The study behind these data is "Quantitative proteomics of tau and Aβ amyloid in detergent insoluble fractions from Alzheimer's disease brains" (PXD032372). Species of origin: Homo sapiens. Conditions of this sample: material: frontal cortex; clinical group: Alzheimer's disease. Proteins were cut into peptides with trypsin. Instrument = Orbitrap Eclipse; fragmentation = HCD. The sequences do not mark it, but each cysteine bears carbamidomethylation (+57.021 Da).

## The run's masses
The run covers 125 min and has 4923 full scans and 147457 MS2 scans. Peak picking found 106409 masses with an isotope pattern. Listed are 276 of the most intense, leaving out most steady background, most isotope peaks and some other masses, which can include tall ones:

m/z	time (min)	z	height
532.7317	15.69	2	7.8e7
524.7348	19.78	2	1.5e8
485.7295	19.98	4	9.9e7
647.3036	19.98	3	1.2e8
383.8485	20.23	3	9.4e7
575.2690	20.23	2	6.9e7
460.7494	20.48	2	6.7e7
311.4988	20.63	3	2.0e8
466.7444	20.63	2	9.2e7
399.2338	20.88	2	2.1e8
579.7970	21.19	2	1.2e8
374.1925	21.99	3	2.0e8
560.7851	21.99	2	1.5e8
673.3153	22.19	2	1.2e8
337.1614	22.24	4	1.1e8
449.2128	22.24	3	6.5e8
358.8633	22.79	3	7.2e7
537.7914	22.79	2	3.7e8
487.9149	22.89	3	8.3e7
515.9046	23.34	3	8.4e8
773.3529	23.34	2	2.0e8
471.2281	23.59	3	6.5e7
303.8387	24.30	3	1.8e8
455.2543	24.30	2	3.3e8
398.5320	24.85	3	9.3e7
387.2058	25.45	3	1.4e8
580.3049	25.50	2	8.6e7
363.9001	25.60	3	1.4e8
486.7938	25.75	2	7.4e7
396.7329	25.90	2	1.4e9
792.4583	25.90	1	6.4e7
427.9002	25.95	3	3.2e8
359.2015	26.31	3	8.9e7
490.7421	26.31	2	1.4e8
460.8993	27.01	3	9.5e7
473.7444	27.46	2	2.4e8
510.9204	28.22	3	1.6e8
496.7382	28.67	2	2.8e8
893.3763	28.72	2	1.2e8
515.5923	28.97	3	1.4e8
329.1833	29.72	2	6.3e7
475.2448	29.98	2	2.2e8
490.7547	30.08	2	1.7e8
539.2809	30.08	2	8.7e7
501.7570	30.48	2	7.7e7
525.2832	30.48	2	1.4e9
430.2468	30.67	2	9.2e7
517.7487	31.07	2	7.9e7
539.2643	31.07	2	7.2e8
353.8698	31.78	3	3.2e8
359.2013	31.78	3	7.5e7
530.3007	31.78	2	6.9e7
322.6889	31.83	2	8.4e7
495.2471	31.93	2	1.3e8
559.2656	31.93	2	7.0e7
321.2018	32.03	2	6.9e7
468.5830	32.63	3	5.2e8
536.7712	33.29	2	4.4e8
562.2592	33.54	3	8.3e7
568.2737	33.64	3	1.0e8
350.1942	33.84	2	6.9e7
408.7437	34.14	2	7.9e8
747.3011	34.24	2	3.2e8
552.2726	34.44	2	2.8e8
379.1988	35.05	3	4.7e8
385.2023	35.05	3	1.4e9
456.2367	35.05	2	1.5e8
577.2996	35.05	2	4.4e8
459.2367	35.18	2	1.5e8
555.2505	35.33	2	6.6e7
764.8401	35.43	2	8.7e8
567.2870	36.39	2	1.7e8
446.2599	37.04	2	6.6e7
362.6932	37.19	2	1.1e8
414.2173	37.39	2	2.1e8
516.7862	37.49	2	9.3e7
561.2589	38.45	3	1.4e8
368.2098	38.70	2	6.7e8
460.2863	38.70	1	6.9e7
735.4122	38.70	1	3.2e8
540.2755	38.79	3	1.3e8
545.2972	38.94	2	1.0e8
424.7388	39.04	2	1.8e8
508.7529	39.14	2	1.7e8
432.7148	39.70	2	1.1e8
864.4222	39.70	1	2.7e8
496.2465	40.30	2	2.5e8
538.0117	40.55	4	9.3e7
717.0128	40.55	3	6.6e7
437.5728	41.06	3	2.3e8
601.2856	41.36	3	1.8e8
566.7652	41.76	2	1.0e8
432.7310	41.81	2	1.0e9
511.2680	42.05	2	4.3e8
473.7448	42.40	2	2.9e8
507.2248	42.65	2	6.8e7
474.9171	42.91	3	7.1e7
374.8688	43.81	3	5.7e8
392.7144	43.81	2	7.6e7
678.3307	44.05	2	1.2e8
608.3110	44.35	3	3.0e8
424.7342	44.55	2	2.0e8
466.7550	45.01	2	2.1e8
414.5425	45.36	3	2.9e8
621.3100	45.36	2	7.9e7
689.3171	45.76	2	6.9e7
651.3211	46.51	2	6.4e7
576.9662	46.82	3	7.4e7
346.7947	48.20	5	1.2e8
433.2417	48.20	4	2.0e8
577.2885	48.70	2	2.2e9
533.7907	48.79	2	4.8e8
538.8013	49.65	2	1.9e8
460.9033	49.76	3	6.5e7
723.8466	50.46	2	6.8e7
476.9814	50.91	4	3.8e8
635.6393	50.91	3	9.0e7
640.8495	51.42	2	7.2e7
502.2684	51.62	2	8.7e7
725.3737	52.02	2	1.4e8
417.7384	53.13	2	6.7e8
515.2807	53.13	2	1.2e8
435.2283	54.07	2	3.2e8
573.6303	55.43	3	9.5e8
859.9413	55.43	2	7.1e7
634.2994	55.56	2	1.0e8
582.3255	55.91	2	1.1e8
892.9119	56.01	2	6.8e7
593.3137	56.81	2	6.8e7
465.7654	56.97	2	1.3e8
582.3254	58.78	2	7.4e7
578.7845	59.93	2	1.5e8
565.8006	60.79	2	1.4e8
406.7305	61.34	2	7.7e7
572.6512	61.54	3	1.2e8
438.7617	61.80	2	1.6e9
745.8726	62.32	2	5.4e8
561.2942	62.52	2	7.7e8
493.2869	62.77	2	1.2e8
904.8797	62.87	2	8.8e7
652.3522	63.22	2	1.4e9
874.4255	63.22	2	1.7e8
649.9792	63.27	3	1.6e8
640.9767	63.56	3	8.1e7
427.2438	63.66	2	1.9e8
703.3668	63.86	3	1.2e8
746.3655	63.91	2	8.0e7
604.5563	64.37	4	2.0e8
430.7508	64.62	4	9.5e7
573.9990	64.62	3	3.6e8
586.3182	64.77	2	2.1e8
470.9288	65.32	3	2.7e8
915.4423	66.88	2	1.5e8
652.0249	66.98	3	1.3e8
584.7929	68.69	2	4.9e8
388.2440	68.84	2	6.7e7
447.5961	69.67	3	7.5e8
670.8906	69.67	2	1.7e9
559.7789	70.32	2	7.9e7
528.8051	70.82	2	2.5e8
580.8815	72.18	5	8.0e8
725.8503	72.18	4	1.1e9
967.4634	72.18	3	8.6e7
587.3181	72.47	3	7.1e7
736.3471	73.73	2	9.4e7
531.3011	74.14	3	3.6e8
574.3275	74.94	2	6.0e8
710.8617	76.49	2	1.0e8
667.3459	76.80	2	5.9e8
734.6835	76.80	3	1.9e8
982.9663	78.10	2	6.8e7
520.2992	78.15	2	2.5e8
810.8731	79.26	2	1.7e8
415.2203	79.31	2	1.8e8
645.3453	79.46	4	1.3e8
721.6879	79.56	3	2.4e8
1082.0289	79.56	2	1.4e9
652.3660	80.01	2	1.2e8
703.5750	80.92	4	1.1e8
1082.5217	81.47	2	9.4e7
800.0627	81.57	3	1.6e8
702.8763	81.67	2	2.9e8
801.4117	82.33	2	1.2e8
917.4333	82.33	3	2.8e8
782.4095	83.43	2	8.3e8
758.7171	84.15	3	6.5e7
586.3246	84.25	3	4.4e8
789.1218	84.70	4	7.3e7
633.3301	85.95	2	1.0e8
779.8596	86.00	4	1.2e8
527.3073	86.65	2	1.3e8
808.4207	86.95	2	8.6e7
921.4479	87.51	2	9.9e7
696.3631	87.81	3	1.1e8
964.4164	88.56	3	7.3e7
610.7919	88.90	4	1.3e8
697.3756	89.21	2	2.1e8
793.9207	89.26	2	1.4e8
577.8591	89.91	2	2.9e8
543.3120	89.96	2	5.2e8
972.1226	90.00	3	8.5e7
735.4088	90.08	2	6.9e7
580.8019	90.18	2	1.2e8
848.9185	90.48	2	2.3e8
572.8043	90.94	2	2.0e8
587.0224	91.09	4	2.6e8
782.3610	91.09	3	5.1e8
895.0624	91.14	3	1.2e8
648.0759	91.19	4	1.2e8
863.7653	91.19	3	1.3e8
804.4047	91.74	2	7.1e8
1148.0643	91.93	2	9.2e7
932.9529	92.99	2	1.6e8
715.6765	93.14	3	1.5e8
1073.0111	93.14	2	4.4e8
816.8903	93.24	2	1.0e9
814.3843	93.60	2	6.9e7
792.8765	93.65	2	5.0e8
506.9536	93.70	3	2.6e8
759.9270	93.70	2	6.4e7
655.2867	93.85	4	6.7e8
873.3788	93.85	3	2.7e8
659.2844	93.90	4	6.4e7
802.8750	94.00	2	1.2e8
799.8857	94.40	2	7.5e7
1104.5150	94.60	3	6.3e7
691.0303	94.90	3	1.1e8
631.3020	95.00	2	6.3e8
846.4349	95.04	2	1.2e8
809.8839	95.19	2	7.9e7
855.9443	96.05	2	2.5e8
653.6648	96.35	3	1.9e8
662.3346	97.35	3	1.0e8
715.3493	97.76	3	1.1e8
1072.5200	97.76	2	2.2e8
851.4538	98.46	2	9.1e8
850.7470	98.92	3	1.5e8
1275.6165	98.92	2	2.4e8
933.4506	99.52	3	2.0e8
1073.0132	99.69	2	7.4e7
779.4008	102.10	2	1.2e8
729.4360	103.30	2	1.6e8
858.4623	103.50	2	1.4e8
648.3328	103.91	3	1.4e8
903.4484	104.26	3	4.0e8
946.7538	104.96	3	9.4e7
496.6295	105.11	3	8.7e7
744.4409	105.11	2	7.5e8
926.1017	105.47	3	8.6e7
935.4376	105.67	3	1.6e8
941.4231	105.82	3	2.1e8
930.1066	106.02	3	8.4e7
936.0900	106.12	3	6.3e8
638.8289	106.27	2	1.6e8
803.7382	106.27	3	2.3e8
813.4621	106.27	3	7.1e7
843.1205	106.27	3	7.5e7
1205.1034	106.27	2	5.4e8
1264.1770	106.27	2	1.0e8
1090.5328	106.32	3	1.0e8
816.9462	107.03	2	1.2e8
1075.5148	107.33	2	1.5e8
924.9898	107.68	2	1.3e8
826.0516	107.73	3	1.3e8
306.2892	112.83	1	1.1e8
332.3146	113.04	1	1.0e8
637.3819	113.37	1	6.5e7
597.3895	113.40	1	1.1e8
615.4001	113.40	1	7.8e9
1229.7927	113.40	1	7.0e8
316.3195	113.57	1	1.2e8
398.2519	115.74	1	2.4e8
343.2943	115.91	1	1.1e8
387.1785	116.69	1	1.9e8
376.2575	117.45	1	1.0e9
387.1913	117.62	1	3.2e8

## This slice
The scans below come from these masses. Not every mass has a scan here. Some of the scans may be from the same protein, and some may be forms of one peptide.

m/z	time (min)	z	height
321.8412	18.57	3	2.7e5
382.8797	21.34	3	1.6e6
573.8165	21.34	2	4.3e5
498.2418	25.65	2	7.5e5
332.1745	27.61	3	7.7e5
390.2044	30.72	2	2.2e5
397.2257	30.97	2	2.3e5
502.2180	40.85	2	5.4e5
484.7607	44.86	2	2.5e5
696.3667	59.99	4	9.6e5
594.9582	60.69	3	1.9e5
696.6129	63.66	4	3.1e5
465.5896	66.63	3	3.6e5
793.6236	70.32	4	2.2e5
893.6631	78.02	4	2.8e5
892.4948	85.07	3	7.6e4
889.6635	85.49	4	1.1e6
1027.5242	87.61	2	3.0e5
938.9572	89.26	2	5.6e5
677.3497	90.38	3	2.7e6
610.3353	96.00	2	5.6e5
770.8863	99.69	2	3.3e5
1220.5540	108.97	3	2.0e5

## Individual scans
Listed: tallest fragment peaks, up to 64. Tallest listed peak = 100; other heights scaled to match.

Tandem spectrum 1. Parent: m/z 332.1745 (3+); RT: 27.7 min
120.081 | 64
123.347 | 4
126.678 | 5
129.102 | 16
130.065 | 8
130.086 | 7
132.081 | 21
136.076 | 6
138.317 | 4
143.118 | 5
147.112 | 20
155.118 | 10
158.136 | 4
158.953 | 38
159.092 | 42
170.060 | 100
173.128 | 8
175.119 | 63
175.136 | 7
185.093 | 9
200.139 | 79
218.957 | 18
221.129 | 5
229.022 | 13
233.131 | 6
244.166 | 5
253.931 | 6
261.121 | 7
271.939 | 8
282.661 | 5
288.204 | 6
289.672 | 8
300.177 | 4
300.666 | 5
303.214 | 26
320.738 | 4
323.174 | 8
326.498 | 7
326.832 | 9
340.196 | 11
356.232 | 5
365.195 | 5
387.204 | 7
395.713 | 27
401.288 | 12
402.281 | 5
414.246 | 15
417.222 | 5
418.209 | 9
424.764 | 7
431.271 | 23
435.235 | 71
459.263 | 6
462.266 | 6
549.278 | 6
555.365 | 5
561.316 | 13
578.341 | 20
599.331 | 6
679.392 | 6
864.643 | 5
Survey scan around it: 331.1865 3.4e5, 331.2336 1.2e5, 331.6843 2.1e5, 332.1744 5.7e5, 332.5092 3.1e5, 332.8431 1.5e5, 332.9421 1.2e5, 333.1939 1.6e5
Candidates:
#1 WETFQKR [0.99]
Protein: Centromere protein V (CENPV, Q7Z7K6)
Ion assignments:
mz,ion
120.081,immonium F
175.119,y1
159.092,immonium W
395.713,y6-H2O++
303.214,y2
431.271,y3
578.341,y4
414.246,y3-NH3
561.316,y4-NH3
340.196,y5++
289.672,y4++
326.498,p-NH3+++
679.392,y5

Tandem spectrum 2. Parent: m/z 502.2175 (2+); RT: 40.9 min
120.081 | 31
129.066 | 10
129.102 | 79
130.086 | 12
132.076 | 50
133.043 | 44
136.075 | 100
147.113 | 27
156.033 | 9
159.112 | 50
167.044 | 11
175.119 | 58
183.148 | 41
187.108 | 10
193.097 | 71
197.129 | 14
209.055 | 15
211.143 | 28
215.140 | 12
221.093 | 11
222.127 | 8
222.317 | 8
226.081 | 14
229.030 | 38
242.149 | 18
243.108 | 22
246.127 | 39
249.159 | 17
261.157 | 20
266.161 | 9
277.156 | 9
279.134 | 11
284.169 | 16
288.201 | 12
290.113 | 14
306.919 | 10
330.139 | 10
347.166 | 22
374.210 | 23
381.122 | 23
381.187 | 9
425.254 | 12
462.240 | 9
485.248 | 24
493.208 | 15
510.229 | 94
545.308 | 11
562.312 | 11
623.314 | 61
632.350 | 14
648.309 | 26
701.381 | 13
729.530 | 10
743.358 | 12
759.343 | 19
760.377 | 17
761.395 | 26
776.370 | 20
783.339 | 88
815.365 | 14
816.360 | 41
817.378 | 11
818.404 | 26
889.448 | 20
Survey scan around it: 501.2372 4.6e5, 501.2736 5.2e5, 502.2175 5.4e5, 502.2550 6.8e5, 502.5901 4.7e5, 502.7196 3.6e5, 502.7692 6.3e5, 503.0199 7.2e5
Candidates:
#1 GYCIYGDR [0.99]
Protein: E3 ubiquitin-protein ligase makorin-1 (MKRN1, Q9UHC7)
Ion assignments:
mz,ion
136.075,immonium Y
510.229,y4
783.339,y6
193.097,a2
623.314,y5
175.119,y1
133.043,immonium C(cam)
381.122,b3
347.166,y3
493.208,p-H2O++
221.093,b2
330.139,y3-NH3
Further peaks fit a co-eluting peptide: NQPIYIQYSNHK, charge 3, m/z 502.25; its peaks: y1 147.113, b2 243.108, y2 284.169, y4 485.248, y5 648.309, y6 776.370, y7 889.448

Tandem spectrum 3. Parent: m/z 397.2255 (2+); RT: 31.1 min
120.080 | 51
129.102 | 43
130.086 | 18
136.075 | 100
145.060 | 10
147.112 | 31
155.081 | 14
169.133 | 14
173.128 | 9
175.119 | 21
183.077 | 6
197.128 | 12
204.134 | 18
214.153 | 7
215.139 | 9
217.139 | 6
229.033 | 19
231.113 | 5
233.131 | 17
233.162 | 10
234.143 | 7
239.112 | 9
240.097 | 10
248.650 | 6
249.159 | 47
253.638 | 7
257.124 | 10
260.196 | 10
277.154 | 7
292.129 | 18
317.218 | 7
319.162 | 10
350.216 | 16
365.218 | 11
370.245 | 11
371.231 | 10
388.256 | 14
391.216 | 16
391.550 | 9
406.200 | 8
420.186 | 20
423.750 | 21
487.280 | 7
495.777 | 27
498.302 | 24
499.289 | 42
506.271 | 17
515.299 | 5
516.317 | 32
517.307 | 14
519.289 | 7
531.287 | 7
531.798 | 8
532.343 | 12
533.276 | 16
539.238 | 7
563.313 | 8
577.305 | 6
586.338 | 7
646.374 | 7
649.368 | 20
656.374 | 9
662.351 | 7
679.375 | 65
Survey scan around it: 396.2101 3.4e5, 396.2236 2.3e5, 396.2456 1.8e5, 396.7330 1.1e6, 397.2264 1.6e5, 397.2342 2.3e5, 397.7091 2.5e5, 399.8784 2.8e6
Candidates:
#1 LYEAAVK [0.35]
#2 IYELAGK [0.15]
Ion assignments (top candidate):
mz,ion
136.075,immonium Y
249.159,a2
129.102,y1-H2O
499.289,y5-H2O
147.112,y1
130.086,y1-NH3
517.307,y5
388.256,y4
370.245,y4-H2O
371.231,y4-NH3
406.200,b3
317.218,y3
277.154,b2
662.351,y6-H2O

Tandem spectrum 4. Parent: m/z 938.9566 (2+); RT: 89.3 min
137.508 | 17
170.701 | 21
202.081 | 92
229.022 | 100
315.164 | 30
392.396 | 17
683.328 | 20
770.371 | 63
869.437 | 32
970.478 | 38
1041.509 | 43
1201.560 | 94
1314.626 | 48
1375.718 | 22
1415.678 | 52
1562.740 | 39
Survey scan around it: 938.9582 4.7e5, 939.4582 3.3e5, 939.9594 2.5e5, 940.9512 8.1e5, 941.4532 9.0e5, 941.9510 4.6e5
Candidates:
#1 SNIFTICATVSNFSSTK [0.99]
Protein: Isoform 3 of Arf-GAP with GTPase, ANK repeat and PH domain-containing protein 3 (AGAP3, Q96P47-3)
Ion assignments:
mz,ion
1201.560,y11
202.081,b2
770.371,y7
1415.678,y13
1314.626,y12
1041.509,y10
1562.740,y14
970.478,y9
869.437,y8
315.164,b3
683.328,y6

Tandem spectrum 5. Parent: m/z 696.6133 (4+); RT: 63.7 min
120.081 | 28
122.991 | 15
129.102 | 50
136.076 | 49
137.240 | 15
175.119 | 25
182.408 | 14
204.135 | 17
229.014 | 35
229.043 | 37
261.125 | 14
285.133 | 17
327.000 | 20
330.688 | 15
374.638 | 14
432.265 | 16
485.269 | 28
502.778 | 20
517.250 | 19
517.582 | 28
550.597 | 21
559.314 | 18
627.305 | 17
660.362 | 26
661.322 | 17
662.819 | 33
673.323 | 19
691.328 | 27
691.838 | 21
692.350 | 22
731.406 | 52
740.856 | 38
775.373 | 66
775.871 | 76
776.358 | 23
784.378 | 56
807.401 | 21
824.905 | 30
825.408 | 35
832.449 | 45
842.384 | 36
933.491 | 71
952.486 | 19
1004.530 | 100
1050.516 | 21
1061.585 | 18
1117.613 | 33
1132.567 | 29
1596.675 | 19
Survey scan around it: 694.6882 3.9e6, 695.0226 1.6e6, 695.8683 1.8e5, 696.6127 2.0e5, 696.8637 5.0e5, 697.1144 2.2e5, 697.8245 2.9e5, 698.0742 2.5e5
Candidates:
#1 HFNTGPKPN[+0.9840]STAAGVSVIATTALDKER [0.45]
#2 HFN[+0.9840]TGPKPNSTAAGVSVIATTALDKER [0.45]
Protein: Serine/threonine-protein kinase DCLK1 (DCLK1, O15075)
Ion assignments (top candidate):
mz,ion
1004.530,y9
775.871,b16-NH3++
933.491,y8
775.373,b16-H2O++
784.378,b16++
731.406,y6
832.449,y7
740.856,b15++
825.408,b17-NH3++
662.819,b13++
1117.613,y10
824.905,b17-H2O++
120.081,immonium F
691.328,b14++
660.362,y5
175.119,y1
692.350,p-NH3++++
502.778,y9++
559.314,y10++
285.133,b2
627.305,b12++
432.265,y3
330.688,y5++

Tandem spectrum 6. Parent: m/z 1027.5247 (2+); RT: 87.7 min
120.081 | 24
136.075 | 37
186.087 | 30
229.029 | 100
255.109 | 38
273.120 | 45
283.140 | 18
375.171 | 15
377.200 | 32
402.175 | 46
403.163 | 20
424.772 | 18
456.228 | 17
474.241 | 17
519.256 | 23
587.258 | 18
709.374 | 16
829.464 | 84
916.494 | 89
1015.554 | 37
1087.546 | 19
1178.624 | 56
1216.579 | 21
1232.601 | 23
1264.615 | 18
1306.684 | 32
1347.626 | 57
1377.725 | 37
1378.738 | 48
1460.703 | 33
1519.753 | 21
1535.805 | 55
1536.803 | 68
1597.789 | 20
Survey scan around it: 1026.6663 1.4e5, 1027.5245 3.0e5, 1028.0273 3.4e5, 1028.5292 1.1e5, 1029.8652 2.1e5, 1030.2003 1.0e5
Candidates:
#1 ANSFVGTAQYVSPELLTEK [0.99]
Protein: 3-phosphoinositide-dependent protein kinase 1 (PDPK1, O15530) (or a close relative)
Ion assignments:
mz,ion
916.494,y8
829.464,y7
1536.803,y14 13C
1178.624,y10
1535.805,y14
1378.738,y12 13C
402.175,b4-H2O
273.120,b3
255.109,b3-H2O
1377.725,y12
136.075,immonium Y
1015.554,y9
377.200,y3
1306.684,y11
186.087,b2
120.081,immonium F
519.256,b5
403.163,b4-NH3

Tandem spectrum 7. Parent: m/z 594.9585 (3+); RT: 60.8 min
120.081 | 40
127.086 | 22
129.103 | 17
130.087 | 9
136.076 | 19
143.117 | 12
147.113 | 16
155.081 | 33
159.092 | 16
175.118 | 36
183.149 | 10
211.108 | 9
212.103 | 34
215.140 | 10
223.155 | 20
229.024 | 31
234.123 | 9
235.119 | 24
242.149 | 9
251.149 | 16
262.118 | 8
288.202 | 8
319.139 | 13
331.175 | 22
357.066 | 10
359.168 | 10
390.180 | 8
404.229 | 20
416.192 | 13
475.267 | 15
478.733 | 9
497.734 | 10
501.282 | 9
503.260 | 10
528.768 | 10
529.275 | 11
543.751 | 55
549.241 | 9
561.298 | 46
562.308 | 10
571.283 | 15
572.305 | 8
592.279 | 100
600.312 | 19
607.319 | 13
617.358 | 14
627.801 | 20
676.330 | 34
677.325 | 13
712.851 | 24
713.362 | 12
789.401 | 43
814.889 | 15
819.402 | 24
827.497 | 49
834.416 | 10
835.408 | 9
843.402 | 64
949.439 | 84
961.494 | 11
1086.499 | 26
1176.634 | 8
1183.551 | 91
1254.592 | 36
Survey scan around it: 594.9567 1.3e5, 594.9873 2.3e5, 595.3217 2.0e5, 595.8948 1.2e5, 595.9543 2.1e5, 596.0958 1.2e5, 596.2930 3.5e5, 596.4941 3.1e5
Candidates:
#1 PGGFGIAPHCLDEGTVR [0.99]
Protein: Centromere protein V (CENPV, Q7Z7K6)
Ion assignments:
mz,ion
592.279,y10++
1183.551,y10
949.439,y8
843.402,y16++
543.751,y9++
561.298,y5
789.401,y7
120.081,immonium F
1254.592,y11
175.118,y1
676.330,y6
212.103,b3
155.081,b2
1086.499,y9
235.119,int. PH
712.851,y13++
331.175,a4
127.086,a2
627.801,y11++
600.312,b7
814.889,y15++
416.192,b5
319.139,int. GGFG
529.275,b6
359.168,b4
497.734,b10++
834.416,b9
501.282,a6
242.149,int. GIA
262.118,int. GGF

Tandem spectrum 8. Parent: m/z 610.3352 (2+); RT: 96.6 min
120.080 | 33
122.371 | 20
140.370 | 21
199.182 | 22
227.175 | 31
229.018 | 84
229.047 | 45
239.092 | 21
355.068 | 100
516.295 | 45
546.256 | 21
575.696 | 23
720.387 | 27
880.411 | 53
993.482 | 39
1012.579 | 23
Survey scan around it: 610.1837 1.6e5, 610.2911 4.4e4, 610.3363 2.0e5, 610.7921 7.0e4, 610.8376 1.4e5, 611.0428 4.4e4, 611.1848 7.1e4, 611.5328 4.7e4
Candidates:
#1 ILLCGFPPFR [0.90]
Protein: Serine/threonine-protein kinase DCLK1 (DCLK1, O15075) (or a close relative)
Ion assignments:
mz,ion
880.411,y7
516.295,y4
993.482,y8
120.080,immonium F
227.175,b2
720.387,y6
199.182,a2

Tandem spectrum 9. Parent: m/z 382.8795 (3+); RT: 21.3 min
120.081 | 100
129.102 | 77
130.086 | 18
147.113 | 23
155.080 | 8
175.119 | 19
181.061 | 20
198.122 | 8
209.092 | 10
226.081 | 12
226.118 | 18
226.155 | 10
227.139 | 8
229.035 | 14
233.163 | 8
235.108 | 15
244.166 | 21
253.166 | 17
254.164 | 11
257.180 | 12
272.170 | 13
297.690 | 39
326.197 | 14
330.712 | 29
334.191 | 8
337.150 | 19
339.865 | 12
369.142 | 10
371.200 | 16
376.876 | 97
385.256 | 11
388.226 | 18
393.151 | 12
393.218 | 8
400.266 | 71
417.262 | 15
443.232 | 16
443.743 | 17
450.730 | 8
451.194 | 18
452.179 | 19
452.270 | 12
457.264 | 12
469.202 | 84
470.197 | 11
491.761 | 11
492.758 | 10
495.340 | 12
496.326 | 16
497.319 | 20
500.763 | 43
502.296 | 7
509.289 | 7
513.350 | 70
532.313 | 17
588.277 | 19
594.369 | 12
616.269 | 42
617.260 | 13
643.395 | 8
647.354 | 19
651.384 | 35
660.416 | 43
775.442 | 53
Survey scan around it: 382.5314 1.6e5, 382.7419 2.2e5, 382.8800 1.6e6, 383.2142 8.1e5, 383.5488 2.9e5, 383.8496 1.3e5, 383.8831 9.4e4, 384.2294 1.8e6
Candidates:
#1 ENKDFIRPK [0.99]
Protein: Serine/threonine-protein kinase DCLK1 (DCLK1, O15075)
Ion assignments:
mz,ion
120.081,immonium F
376.876,p-H2O+++
469.202,b4-H2O
129.102,y1-H2O
400.266,y3
513.350,y4
775.442,y6
500.763,b8++
660.416,y5
616.269,b5-H2O
330.712,y5++
147.113,y1
244.166,y2
130.086,y1-NH3
388.226,y6++
496.326,y4-NH3
443.232,b7-H2O++
417.262,int. FIR
235.108,b4-H2O++
617.260,b5-NH3
226.081,b2-H2O
452.270,y7++
495.340,y4-H2O
339.865,y8+++
257.180,y4++
491.761,b8-H2O++
226.155,y2-H2O
643.395,y5-NH3
227.139,y2-NH3
509.289,y8++

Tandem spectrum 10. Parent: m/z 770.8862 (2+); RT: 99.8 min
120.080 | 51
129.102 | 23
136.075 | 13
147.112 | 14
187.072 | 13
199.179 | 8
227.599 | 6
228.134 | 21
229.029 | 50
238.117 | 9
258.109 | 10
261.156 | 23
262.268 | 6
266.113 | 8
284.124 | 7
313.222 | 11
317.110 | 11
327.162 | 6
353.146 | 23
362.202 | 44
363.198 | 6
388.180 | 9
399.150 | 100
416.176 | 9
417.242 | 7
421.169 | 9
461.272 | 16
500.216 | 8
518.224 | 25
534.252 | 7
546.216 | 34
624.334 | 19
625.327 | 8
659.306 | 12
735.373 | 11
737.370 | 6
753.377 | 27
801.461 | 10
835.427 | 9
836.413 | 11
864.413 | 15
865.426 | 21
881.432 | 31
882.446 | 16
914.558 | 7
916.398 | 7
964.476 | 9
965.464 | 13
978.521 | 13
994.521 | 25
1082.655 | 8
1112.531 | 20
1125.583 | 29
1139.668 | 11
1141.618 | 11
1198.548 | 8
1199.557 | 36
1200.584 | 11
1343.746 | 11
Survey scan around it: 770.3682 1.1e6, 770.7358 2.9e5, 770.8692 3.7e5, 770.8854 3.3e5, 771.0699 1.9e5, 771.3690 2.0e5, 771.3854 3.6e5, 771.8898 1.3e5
Candidates:
#1 DSNVFIQNFLESK [0.85]
Protein: SLIT and NTRK-like protein 4 (SLITRK4, Q8IW52)
Ion assignments:
mz,ion
399.150,b4-NH3
120.080,immonium F
546.216,b5-NH3
1125.583,y9
129.102,y1-H2O
865.426,y7
147.112,y1
978.521,y8
659.306,b6-NH3
317.110,b3
416.176,b4
388.180,a4
737.370,y6

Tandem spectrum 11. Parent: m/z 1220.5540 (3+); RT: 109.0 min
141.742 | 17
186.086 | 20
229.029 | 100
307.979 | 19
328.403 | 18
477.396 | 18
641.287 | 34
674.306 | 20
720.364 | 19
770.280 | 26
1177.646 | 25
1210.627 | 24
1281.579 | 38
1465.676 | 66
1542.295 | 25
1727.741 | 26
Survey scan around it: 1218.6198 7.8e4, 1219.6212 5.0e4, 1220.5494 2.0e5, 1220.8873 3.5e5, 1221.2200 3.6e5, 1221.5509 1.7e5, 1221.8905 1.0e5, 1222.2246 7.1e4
Candidates:
#1 GSGDDQEVLFDQILMGQVDFPSPYWDNVSDSAK [0.60]
Protein: Serine/threonine-protein kinase DCLK1 (DCLK1, O15075), if the peptide is right
Ion assignments:
mz,ion
1465.676,y13
1281.579,y11
641.287,y11++
770.280,b8-H2O
1727.741,y15
186.086,int. GQ
720.364,y7

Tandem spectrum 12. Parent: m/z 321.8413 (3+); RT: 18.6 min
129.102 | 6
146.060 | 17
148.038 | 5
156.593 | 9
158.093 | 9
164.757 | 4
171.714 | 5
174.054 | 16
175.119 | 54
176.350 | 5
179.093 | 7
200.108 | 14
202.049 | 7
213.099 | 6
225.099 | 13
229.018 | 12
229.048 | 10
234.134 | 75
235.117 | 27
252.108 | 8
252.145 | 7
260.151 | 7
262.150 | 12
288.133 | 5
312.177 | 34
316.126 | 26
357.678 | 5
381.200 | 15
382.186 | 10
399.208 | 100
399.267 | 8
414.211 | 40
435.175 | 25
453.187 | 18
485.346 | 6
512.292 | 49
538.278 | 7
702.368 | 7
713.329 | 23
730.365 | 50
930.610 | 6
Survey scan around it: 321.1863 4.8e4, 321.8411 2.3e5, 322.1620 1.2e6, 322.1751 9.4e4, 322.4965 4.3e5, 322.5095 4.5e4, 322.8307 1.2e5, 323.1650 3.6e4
Candidates:
#1 HNLSLHSR [0.80]
Protein: Forkhead box protein O3 (FOXO3, O43524), if the peptide is right
Ion assignments:
mz,ion
399.208,y3
175.119,y1
512.292,y4
381.200,y3-H2O
200.108,y3++
262.150,y2
382.186,y3-NH3
158.093,y1-NH3
252.108,b2
702.368,b6

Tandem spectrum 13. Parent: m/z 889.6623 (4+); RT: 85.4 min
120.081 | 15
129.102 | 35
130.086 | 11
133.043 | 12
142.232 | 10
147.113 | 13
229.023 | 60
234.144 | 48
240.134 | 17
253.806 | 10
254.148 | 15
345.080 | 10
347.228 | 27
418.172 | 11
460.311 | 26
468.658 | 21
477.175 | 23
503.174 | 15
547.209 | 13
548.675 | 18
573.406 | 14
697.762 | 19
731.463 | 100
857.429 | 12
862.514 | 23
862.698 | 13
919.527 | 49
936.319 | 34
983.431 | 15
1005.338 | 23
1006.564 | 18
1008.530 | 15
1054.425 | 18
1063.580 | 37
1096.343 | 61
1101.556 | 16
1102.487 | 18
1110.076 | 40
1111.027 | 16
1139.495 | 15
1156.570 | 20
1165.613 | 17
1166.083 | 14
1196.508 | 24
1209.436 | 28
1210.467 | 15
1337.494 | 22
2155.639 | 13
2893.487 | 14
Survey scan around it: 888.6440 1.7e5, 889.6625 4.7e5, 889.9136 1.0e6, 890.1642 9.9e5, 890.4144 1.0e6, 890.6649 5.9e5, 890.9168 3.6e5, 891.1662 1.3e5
Candidates:
#1 KECENCDCLQGFQLTHSLGGGTGSGMGTLLISK [0.99]
Protein: Tubulin beta-3 chain (TUBB3, Q13509)
Ion assignments:
mz,ion
731.463,y7
1096.343,b8
919.527,y9
234.144,y2
1110.076,y23++
1063.580,y11
129.102,y1-H2O
936.319,b7
1209.436,b9
347.228,y3
460.311,y4
1196.508,b21++
862.514,y8
1337.494,b10
468.658,b7++
697.762,b11++
1054.425,b17++
548.675,b8++
1006.564,y10
1165.613,y24-NH3++
240.134,b2-H2O
1101.556,y23-NH3++
1139.495,b19++
120.081,immonium F
573.406,y5
547.209,b4
147.113,y1
133.043,immonium C(cam)
418.172,b3
130.086,y1-NH3

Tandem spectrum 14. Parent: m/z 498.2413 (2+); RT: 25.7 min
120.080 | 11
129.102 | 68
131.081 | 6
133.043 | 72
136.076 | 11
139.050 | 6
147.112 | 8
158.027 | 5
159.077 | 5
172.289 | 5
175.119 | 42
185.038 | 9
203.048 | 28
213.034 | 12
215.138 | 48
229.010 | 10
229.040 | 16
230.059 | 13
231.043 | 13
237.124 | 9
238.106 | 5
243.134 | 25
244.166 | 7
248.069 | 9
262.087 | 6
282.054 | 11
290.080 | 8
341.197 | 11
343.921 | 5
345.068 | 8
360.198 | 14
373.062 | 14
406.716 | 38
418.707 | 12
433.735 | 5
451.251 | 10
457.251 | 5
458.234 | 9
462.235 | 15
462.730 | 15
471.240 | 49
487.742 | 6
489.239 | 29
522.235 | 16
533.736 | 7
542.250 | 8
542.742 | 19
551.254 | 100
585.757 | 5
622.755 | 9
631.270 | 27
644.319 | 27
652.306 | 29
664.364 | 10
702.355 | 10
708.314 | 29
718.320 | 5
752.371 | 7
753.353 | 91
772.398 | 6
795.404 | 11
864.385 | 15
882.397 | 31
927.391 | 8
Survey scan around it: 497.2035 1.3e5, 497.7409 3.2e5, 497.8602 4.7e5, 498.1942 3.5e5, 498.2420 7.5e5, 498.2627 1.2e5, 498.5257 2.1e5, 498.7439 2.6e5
Candidates:
#1 LETYENAR [0.95]
Protein: Pre-mRNA-processing factor 6 (PRPF6, O94906)
Ion assignments:
mz,ion
753.353,y6
215.138,a2
175.119,y1
882.397,y7
652.306,y5
489.239,y4
243.134,b2
864.385,y7-H2O
360.198,y3
136.076,immonium Y

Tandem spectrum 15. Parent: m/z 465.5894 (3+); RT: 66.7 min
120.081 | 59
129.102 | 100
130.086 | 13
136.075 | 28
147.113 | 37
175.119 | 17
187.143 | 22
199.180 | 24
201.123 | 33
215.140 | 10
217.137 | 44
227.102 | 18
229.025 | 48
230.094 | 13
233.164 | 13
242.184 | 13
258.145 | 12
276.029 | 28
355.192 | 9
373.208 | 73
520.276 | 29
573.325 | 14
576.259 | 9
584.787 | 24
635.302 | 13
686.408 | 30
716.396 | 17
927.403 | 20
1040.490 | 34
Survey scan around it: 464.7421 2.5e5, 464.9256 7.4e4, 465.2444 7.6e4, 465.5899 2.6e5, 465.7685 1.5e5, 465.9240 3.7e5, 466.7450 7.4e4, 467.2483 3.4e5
Candidates:
#1 IIKLEYDFPEK [0.99]
Protein: 3-phosphoinositide-dependent protein kinase 1 (PDPK1, O15530) (or a close relative)
Ion assignments:
mz,ion
129.102,y1-H2O
373.208,y3
120.081,immonium F
147.113,y1
1040.490,y8
520.276,y4
136.075,immonium Y
199.180,a2
927.403,y7
227.102,int. PE
242.184,int. IK
635.302,y5
130.086,y1-NH3
258.145,y2-H2O

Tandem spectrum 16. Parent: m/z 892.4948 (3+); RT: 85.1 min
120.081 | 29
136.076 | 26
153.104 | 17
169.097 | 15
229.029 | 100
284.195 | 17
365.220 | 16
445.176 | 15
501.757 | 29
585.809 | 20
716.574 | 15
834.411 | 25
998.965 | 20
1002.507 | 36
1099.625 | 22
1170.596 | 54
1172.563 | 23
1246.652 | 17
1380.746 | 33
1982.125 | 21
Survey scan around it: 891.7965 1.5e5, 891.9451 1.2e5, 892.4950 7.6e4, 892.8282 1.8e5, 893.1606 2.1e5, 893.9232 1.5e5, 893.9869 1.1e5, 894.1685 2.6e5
Candidates:
#1 AAPTPTPAPVPVPVPLPAPAPAPHGEAR [0.60]
Protein: Msx2-interacting protein (SPEN, Q96T58), if the peptide is right
Ion assignments:
mz,ion
1170.596,y12
1002.507,y10
1380.746,y14
501.757,y10++
834.411,y8
1099.625,b12
585.809,y12++

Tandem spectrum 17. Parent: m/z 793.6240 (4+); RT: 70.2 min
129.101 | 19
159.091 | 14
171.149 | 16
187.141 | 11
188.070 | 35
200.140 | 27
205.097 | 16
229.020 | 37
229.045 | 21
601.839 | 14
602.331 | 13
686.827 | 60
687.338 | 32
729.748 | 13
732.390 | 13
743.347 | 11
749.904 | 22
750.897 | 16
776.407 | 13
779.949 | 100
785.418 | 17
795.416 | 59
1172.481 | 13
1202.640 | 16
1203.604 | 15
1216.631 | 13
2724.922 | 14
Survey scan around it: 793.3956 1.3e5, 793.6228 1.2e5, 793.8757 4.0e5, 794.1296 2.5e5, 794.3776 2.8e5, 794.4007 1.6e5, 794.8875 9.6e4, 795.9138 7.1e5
Candidates: unassigned

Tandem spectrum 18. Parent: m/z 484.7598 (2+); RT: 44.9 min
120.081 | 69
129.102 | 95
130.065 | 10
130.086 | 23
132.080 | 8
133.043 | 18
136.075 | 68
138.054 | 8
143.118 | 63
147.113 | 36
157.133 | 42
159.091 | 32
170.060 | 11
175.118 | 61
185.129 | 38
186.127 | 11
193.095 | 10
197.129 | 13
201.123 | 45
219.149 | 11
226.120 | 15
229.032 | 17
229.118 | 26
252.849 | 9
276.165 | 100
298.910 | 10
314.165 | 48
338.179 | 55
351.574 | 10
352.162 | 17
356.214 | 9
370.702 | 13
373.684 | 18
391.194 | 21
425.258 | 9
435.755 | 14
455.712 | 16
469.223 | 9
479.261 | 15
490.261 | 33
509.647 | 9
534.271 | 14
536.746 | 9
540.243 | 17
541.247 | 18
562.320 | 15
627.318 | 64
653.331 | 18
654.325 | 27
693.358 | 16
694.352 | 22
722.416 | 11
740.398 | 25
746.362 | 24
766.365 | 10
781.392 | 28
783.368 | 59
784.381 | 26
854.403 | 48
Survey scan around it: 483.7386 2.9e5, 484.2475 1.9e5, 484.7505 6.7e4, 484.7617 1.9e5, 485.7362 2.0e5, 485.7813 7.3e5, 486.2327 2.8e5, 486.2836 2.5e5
Candidates:
#1 DLLHVDTR [0.99]
Protein: SLIT and NTRK-like protein 4 (SLITRK4, Q8IW52)
Ion assignments:
mz,ion
276.165,y2
627.318,y5
175.118,y1
338.179,b6-H2O++
314.165,y5++
201.123,a2
490.261,y4
229.118,b2
740.398,y6
391.194,y3
352.162,int. HVD
693.358,b6
479.261,b4
370.702,y6++

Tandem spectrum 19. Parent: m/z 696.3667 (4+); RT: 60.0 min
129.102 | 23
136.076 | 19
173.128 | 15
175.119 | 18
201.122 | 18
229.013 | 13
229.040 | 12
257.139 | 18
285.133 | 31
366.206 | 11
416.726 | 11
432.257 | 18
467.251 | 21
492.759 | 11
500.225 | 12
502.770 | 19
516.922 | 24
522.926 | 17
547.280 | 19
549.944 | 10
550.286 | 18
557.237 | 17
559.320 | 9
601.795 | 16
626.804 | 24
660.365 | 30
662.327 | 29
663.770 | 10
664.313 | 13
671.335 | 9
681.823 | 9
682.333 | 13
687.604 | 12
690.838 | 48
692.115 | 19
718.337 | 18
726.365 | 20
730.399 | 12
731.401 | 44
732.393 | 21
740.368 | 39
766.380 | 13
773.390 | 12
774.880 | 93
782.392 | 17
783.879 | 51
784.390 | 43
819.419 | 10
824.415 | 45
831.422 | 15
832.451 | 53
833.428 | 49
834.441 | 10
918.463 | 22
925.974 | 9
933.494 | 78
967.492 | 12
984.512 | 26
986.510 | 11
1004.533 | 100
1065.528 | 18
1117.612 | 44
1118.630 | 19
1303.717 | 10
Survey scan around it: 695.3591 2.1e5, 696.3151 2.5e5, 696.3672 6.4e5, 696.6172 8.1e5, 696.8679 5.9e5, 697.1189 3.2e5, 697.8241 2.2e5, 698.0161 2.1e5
Candidates:
#1 HFNTGPKPNSTAAGVSVIATTALDKER [0.99]
Protein: Serine/threonine-protein kinase DCLK1 (DCLK1, O15075)
Ion assignments:
mz,ion
1004.533,y9
774.880,b16-H2O++
933.494,y8
832.451,y7
783.879,b16++
833.428,b17++
690.838,b14++
824.415,b17-H2O++
1117.612,y10
731.401,y6
784.390,b24+++
740.368,b15++
285.133,b2
660.365,y5
662.327,b13++
626.804,b12++
467.251,y8++
547.280,y4
502.770,y9++
692.115,p-NH3++++
175.119,y1
432.257,y3
257.139,a2
522.926,b16+++
557.237,b5
782.392,b7
730.399,y14++
967.492,b20-NH3++
500.225,b4
366.206,y6++
986.510,y9-H2O
416.726,y7++
1303.717,y12
681.823,b14-H2O++
559.320,y10++

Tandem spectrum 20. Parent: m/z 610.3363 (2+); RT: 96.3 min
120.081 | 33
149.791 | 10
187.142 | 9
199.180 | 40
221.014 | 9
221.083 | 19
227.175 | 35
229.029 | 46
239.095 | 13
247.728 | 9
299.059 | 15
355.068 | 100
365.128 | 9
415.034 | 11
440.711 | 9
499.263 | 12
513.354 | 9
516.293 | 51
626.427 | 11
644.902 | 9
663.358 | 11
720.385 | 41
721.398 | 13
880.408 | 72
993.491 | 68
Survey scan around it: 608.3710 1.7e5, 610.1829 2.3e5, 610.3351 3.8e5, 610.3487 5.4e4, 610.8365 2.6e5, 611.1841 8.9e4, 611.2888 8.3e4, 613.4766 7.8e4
The same precursor as scan 8 and at about the same time. The peaks in common include scan 8's b2, y4, y6, y7 and y8.
Candidates:
#1 ILLCGFPPFR [0.99]
Protein: Serine/threonine-protein kinase DCLK1 (DCLK1, O15075) (or a close relative)
Ion assignments:
mz,ion
880.408,y7
993.491,y8
516.293,y4
720.385,y6
199.180,a2
227.175,b2
120.081,immonium F
499.263,y4-NH3
663.358,y5
365.128,int. CGF
440.711,y7++

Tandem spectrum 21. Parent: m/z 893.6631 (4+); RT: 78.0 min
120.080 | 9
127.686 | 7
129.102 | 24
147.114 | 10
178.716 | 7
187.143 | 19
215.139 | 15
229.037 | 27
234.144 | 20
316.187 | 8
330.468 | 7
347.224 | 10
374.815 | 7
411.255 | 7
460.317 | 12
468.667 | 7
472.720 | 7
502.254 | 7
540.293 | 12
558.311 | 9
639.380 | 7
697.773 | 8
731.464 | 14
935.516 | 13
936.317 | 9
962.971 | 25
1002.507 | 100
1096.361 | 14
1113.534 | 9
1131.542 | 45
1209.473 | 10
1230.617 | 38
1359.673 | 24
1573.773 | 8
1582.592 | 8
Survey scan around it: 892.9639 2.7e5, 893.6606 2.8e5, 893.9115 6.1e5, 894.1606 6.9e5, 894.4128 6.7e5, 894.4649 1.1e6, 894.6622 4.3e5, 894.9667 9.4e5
Relative to scan 13, the neutral mass is about 16.00 Da heavier. Shared peaks include that scan's b7++, b8, b11++, y1, y2, y3, y4 and y7. Shifted by that mass: scan 13's y9 to 935.516.
Candidates:
#1 KECENCDCLQGFQLTHSLGGGTGSGM[+15.9949]GTLLISK [0.90]
Protein: Tubulin beta-3 chain (TUBB3, Q13509)
Ion assignments:
mz,ion
129.102,y1-H2O
234.144,y2
1096.361,b8
731.464,y7
935.516,y9
540.293,y11++
460.317,y4
147.114,y1
347.224,y3
936.317,b7
120.080,immonium F
697.773,b11++
468.667,b7++
Further peaks fit a co-eluting peptide: TITLEVEPSDTIENVK, charge 2, m/z 894.46; its peaks: b2 215.139, b3 316.187, b5 558.311, y9 1002.507, y11 1230.617, y12 1359.673

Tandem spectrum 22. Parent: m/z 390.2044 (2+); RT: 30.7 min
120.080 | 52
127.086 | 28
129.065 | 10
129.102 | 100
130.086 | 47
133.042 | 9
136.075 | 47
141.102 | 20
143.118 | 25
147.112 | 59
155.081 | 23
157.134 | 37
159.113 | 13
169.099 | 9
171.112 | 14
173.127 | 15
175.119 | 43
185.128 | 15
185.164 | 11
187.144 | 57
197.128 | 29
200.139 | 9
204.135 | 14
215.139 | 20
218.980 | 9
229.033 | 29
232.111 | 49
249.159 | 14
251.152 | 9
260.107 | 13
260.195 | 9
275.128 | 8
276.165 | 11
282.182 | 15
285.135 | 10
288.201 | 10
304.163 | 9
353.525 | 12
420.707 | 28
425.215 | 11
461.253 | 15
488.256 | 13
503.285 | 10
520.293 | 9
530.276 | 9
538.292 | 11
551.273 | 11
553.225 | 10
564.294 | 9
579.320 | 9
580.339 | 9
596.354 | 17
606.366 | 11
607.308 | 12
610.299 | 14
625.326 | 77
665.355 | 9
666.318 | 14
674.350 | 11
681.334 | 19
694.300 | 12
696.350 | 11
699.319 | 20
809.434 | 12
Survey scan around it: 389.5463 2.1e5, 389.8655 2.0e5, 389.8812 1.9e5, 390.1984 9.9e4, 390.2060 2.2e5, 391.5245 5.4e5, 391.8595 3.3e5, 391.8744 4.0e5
Candidates: unknown

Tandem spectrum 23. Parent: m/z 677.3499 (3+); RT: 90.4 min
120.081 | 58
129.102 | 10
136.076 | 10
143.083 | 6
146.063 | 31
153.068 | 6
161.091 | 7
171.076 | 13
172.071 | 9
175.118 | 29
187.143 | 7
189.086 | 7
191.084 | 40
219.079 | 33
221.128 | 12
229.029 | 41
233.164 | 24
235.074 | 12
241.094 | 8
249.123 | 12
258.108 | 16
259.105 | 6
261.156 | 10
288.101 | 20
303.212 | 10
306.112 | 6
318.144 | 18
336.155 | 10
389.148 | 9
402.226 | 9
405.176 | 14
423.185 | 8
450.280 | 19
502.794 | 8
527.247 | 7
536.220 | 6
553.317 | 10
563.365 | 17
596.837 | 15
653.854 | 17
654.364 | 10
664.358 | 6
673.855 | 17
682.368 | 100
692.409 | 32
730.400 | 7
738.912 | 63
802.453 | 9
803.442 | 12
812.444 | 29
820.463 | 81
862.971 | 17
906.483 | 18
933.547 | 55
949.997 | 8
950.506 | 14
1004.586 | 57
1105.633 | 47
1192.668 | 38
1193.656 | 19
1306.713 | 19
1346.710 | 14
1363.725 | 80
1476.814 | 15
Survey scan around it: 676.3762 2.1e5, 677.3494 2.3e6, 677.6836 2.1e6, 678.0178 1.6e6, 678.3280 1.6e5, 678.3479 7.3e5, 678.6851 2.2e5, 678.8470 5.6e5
Candidates:
#1 MSSTFIGNSTAIQELFKR [0.90]
#2 M[+15.9949]ASTFIGNSTAIQELFKR [0.05]
Protein: Tubulin beta-3 chain (TUBB3, Q13509)
Ion assignments (top candidate):
mz,ion
682.368,y12++
820.463,y6
1363.725,y12
738.912,y13++
120.081,immonium F
1004.586,y8
933.547,y7
1105.633,y9
191.084,a2
1192.668,y10
219.079,b2
692.409,y5
812.444,y14++
175.118,y1
233.164,int. FI-CO
288.101,b3-H2O
450.280,y3
1306.713,y11
318.144,int. STF-H2O
906.483,y16++
653.854,y11++
673.855,y12-NH3++
563.365,y4
862.971,y15++
258.108,int. QE
596.837,y10++
1476.814,y13
950.506,y17++ 13C
1346.710,y12-NH3
171.076,int. ST-H2O
803.442,y6-NH3
221.128,int. TF-CO
249.123,int. TF
553.317,y9++
303.212,y2
336.155,int. STF
261.156,int. FI
389.148,b4-H2O
172.071,int. GN
402.226,y6-NH3++
802.453,y6-H2O
502.794,y8++
949.997,y17++
423.185,int. SSTF
241.094,int. GNS-H2O
189.086,int. ST
730.400,y13-NH3++
161.091,int. ST-CO
259.105,int. GNS
306.112,b3
536.220,b5-H2O

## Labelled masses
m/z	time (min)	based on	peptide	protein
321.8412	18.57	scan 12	HNLSLHSR (uncertain)	FOXO3, if the peptide is right
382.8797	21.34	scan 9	ENKDFIRPK	DCLK1
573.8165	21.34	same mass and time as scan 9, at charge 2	ENKDFIRPK	DCLK1
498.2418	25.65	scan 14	LETYENAR	PRPF6
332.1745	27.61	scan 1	WETFQKR	CENPV
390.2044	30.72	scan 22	unknown	-
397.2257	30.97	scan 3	LYEAAVK (only a guess)	-
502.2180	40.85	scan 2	GYCIYGDR	MKRN1
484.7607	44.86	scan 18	DLLHVDTR	SLITRK4
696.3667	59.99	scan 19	HFNTGPKPNSTAAGVSVIATTALDKER	DCLK1
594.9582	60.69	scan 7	PGGFGIAPHCLDEGTVR	CENPV
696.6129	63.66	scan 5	HFNTGPKPN[+0.9840]STAAGVSVIATTALDKER (site uncertain)	DCLK1
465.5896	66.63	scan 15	IIKLEYDFPEK	PDPK1 (or a close relative)
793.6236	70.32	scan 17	unknown	-
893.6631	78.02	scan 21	KECENCDCLQGFQLTHSLGGGTGSGM[+15.9949]GTLLISK	TUBB3
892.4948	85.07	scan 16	AAPTPTPAPVPVPVPLPAPAPAPHGEAR (uncertain)	SPEN, if the peptide is right
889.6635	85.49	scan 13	KECENCDCLQGFQLTHSLGGGTGSGMGTLLISK	TUBB3
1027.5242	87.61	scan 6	ANSFVGTAQYVSPELLTEK	PDPK1 (or a close relative)
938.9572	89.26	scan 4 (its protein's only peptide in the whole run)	SNIFTICATVSNFSSTK	AGAP3 (rests on one peptide)
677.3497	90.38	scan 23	MSSTFIGNSTAIQELFKR	TUBB3
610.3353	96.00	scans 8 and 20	ILLCGFPPFR	DCLK1 (or a close relative)
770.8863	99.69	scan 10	DSNVFIQNFLESK	SLITRK4
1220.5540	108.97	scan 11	GSGDDQEVLFDQILMGQVDFPSPYWDNVSDSAK (uncertain)	DCLK1, if the peptide is right

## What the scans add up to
- Scans 1 and 7: 2 peptides of Centromere protein V (CENPV, Q7Z7K6). These scans cover residues 118-124 and 231-247 of its 275 residues.
- Scans 5, 8, 9, 19 and 20: 3 peptides of Serine/threonine-protein kinase DCLK1 (DCLK1, O15075). These scans cover residues 178-186, 579-588 and 668-694 of its 740 residues. 1 of the peptides could also come from a close relative. Scan 11 may belong here too.
- Scans 6 and 15: 2 peptides of 3-phosphoinositide-dependent protein kinase 1 (PDPK1, O15530). These scans cover residues 239-257 and 294-304 of its 556 residues. Each could also come from a close relative.
- Scans 10 and 18: 2 peptides of SLIT and NTRK-like protein 4 (SLITRK4, Q8IW52). These scans cover residues 730-737 and 754-766 of its 837 residues.
- Scans 13, 21 and 23: 2 peptides of Tubulin beta-3 chain (TUBB3, Q13509). These scans cover residues 122-154 and 363-380 of its 450 residues.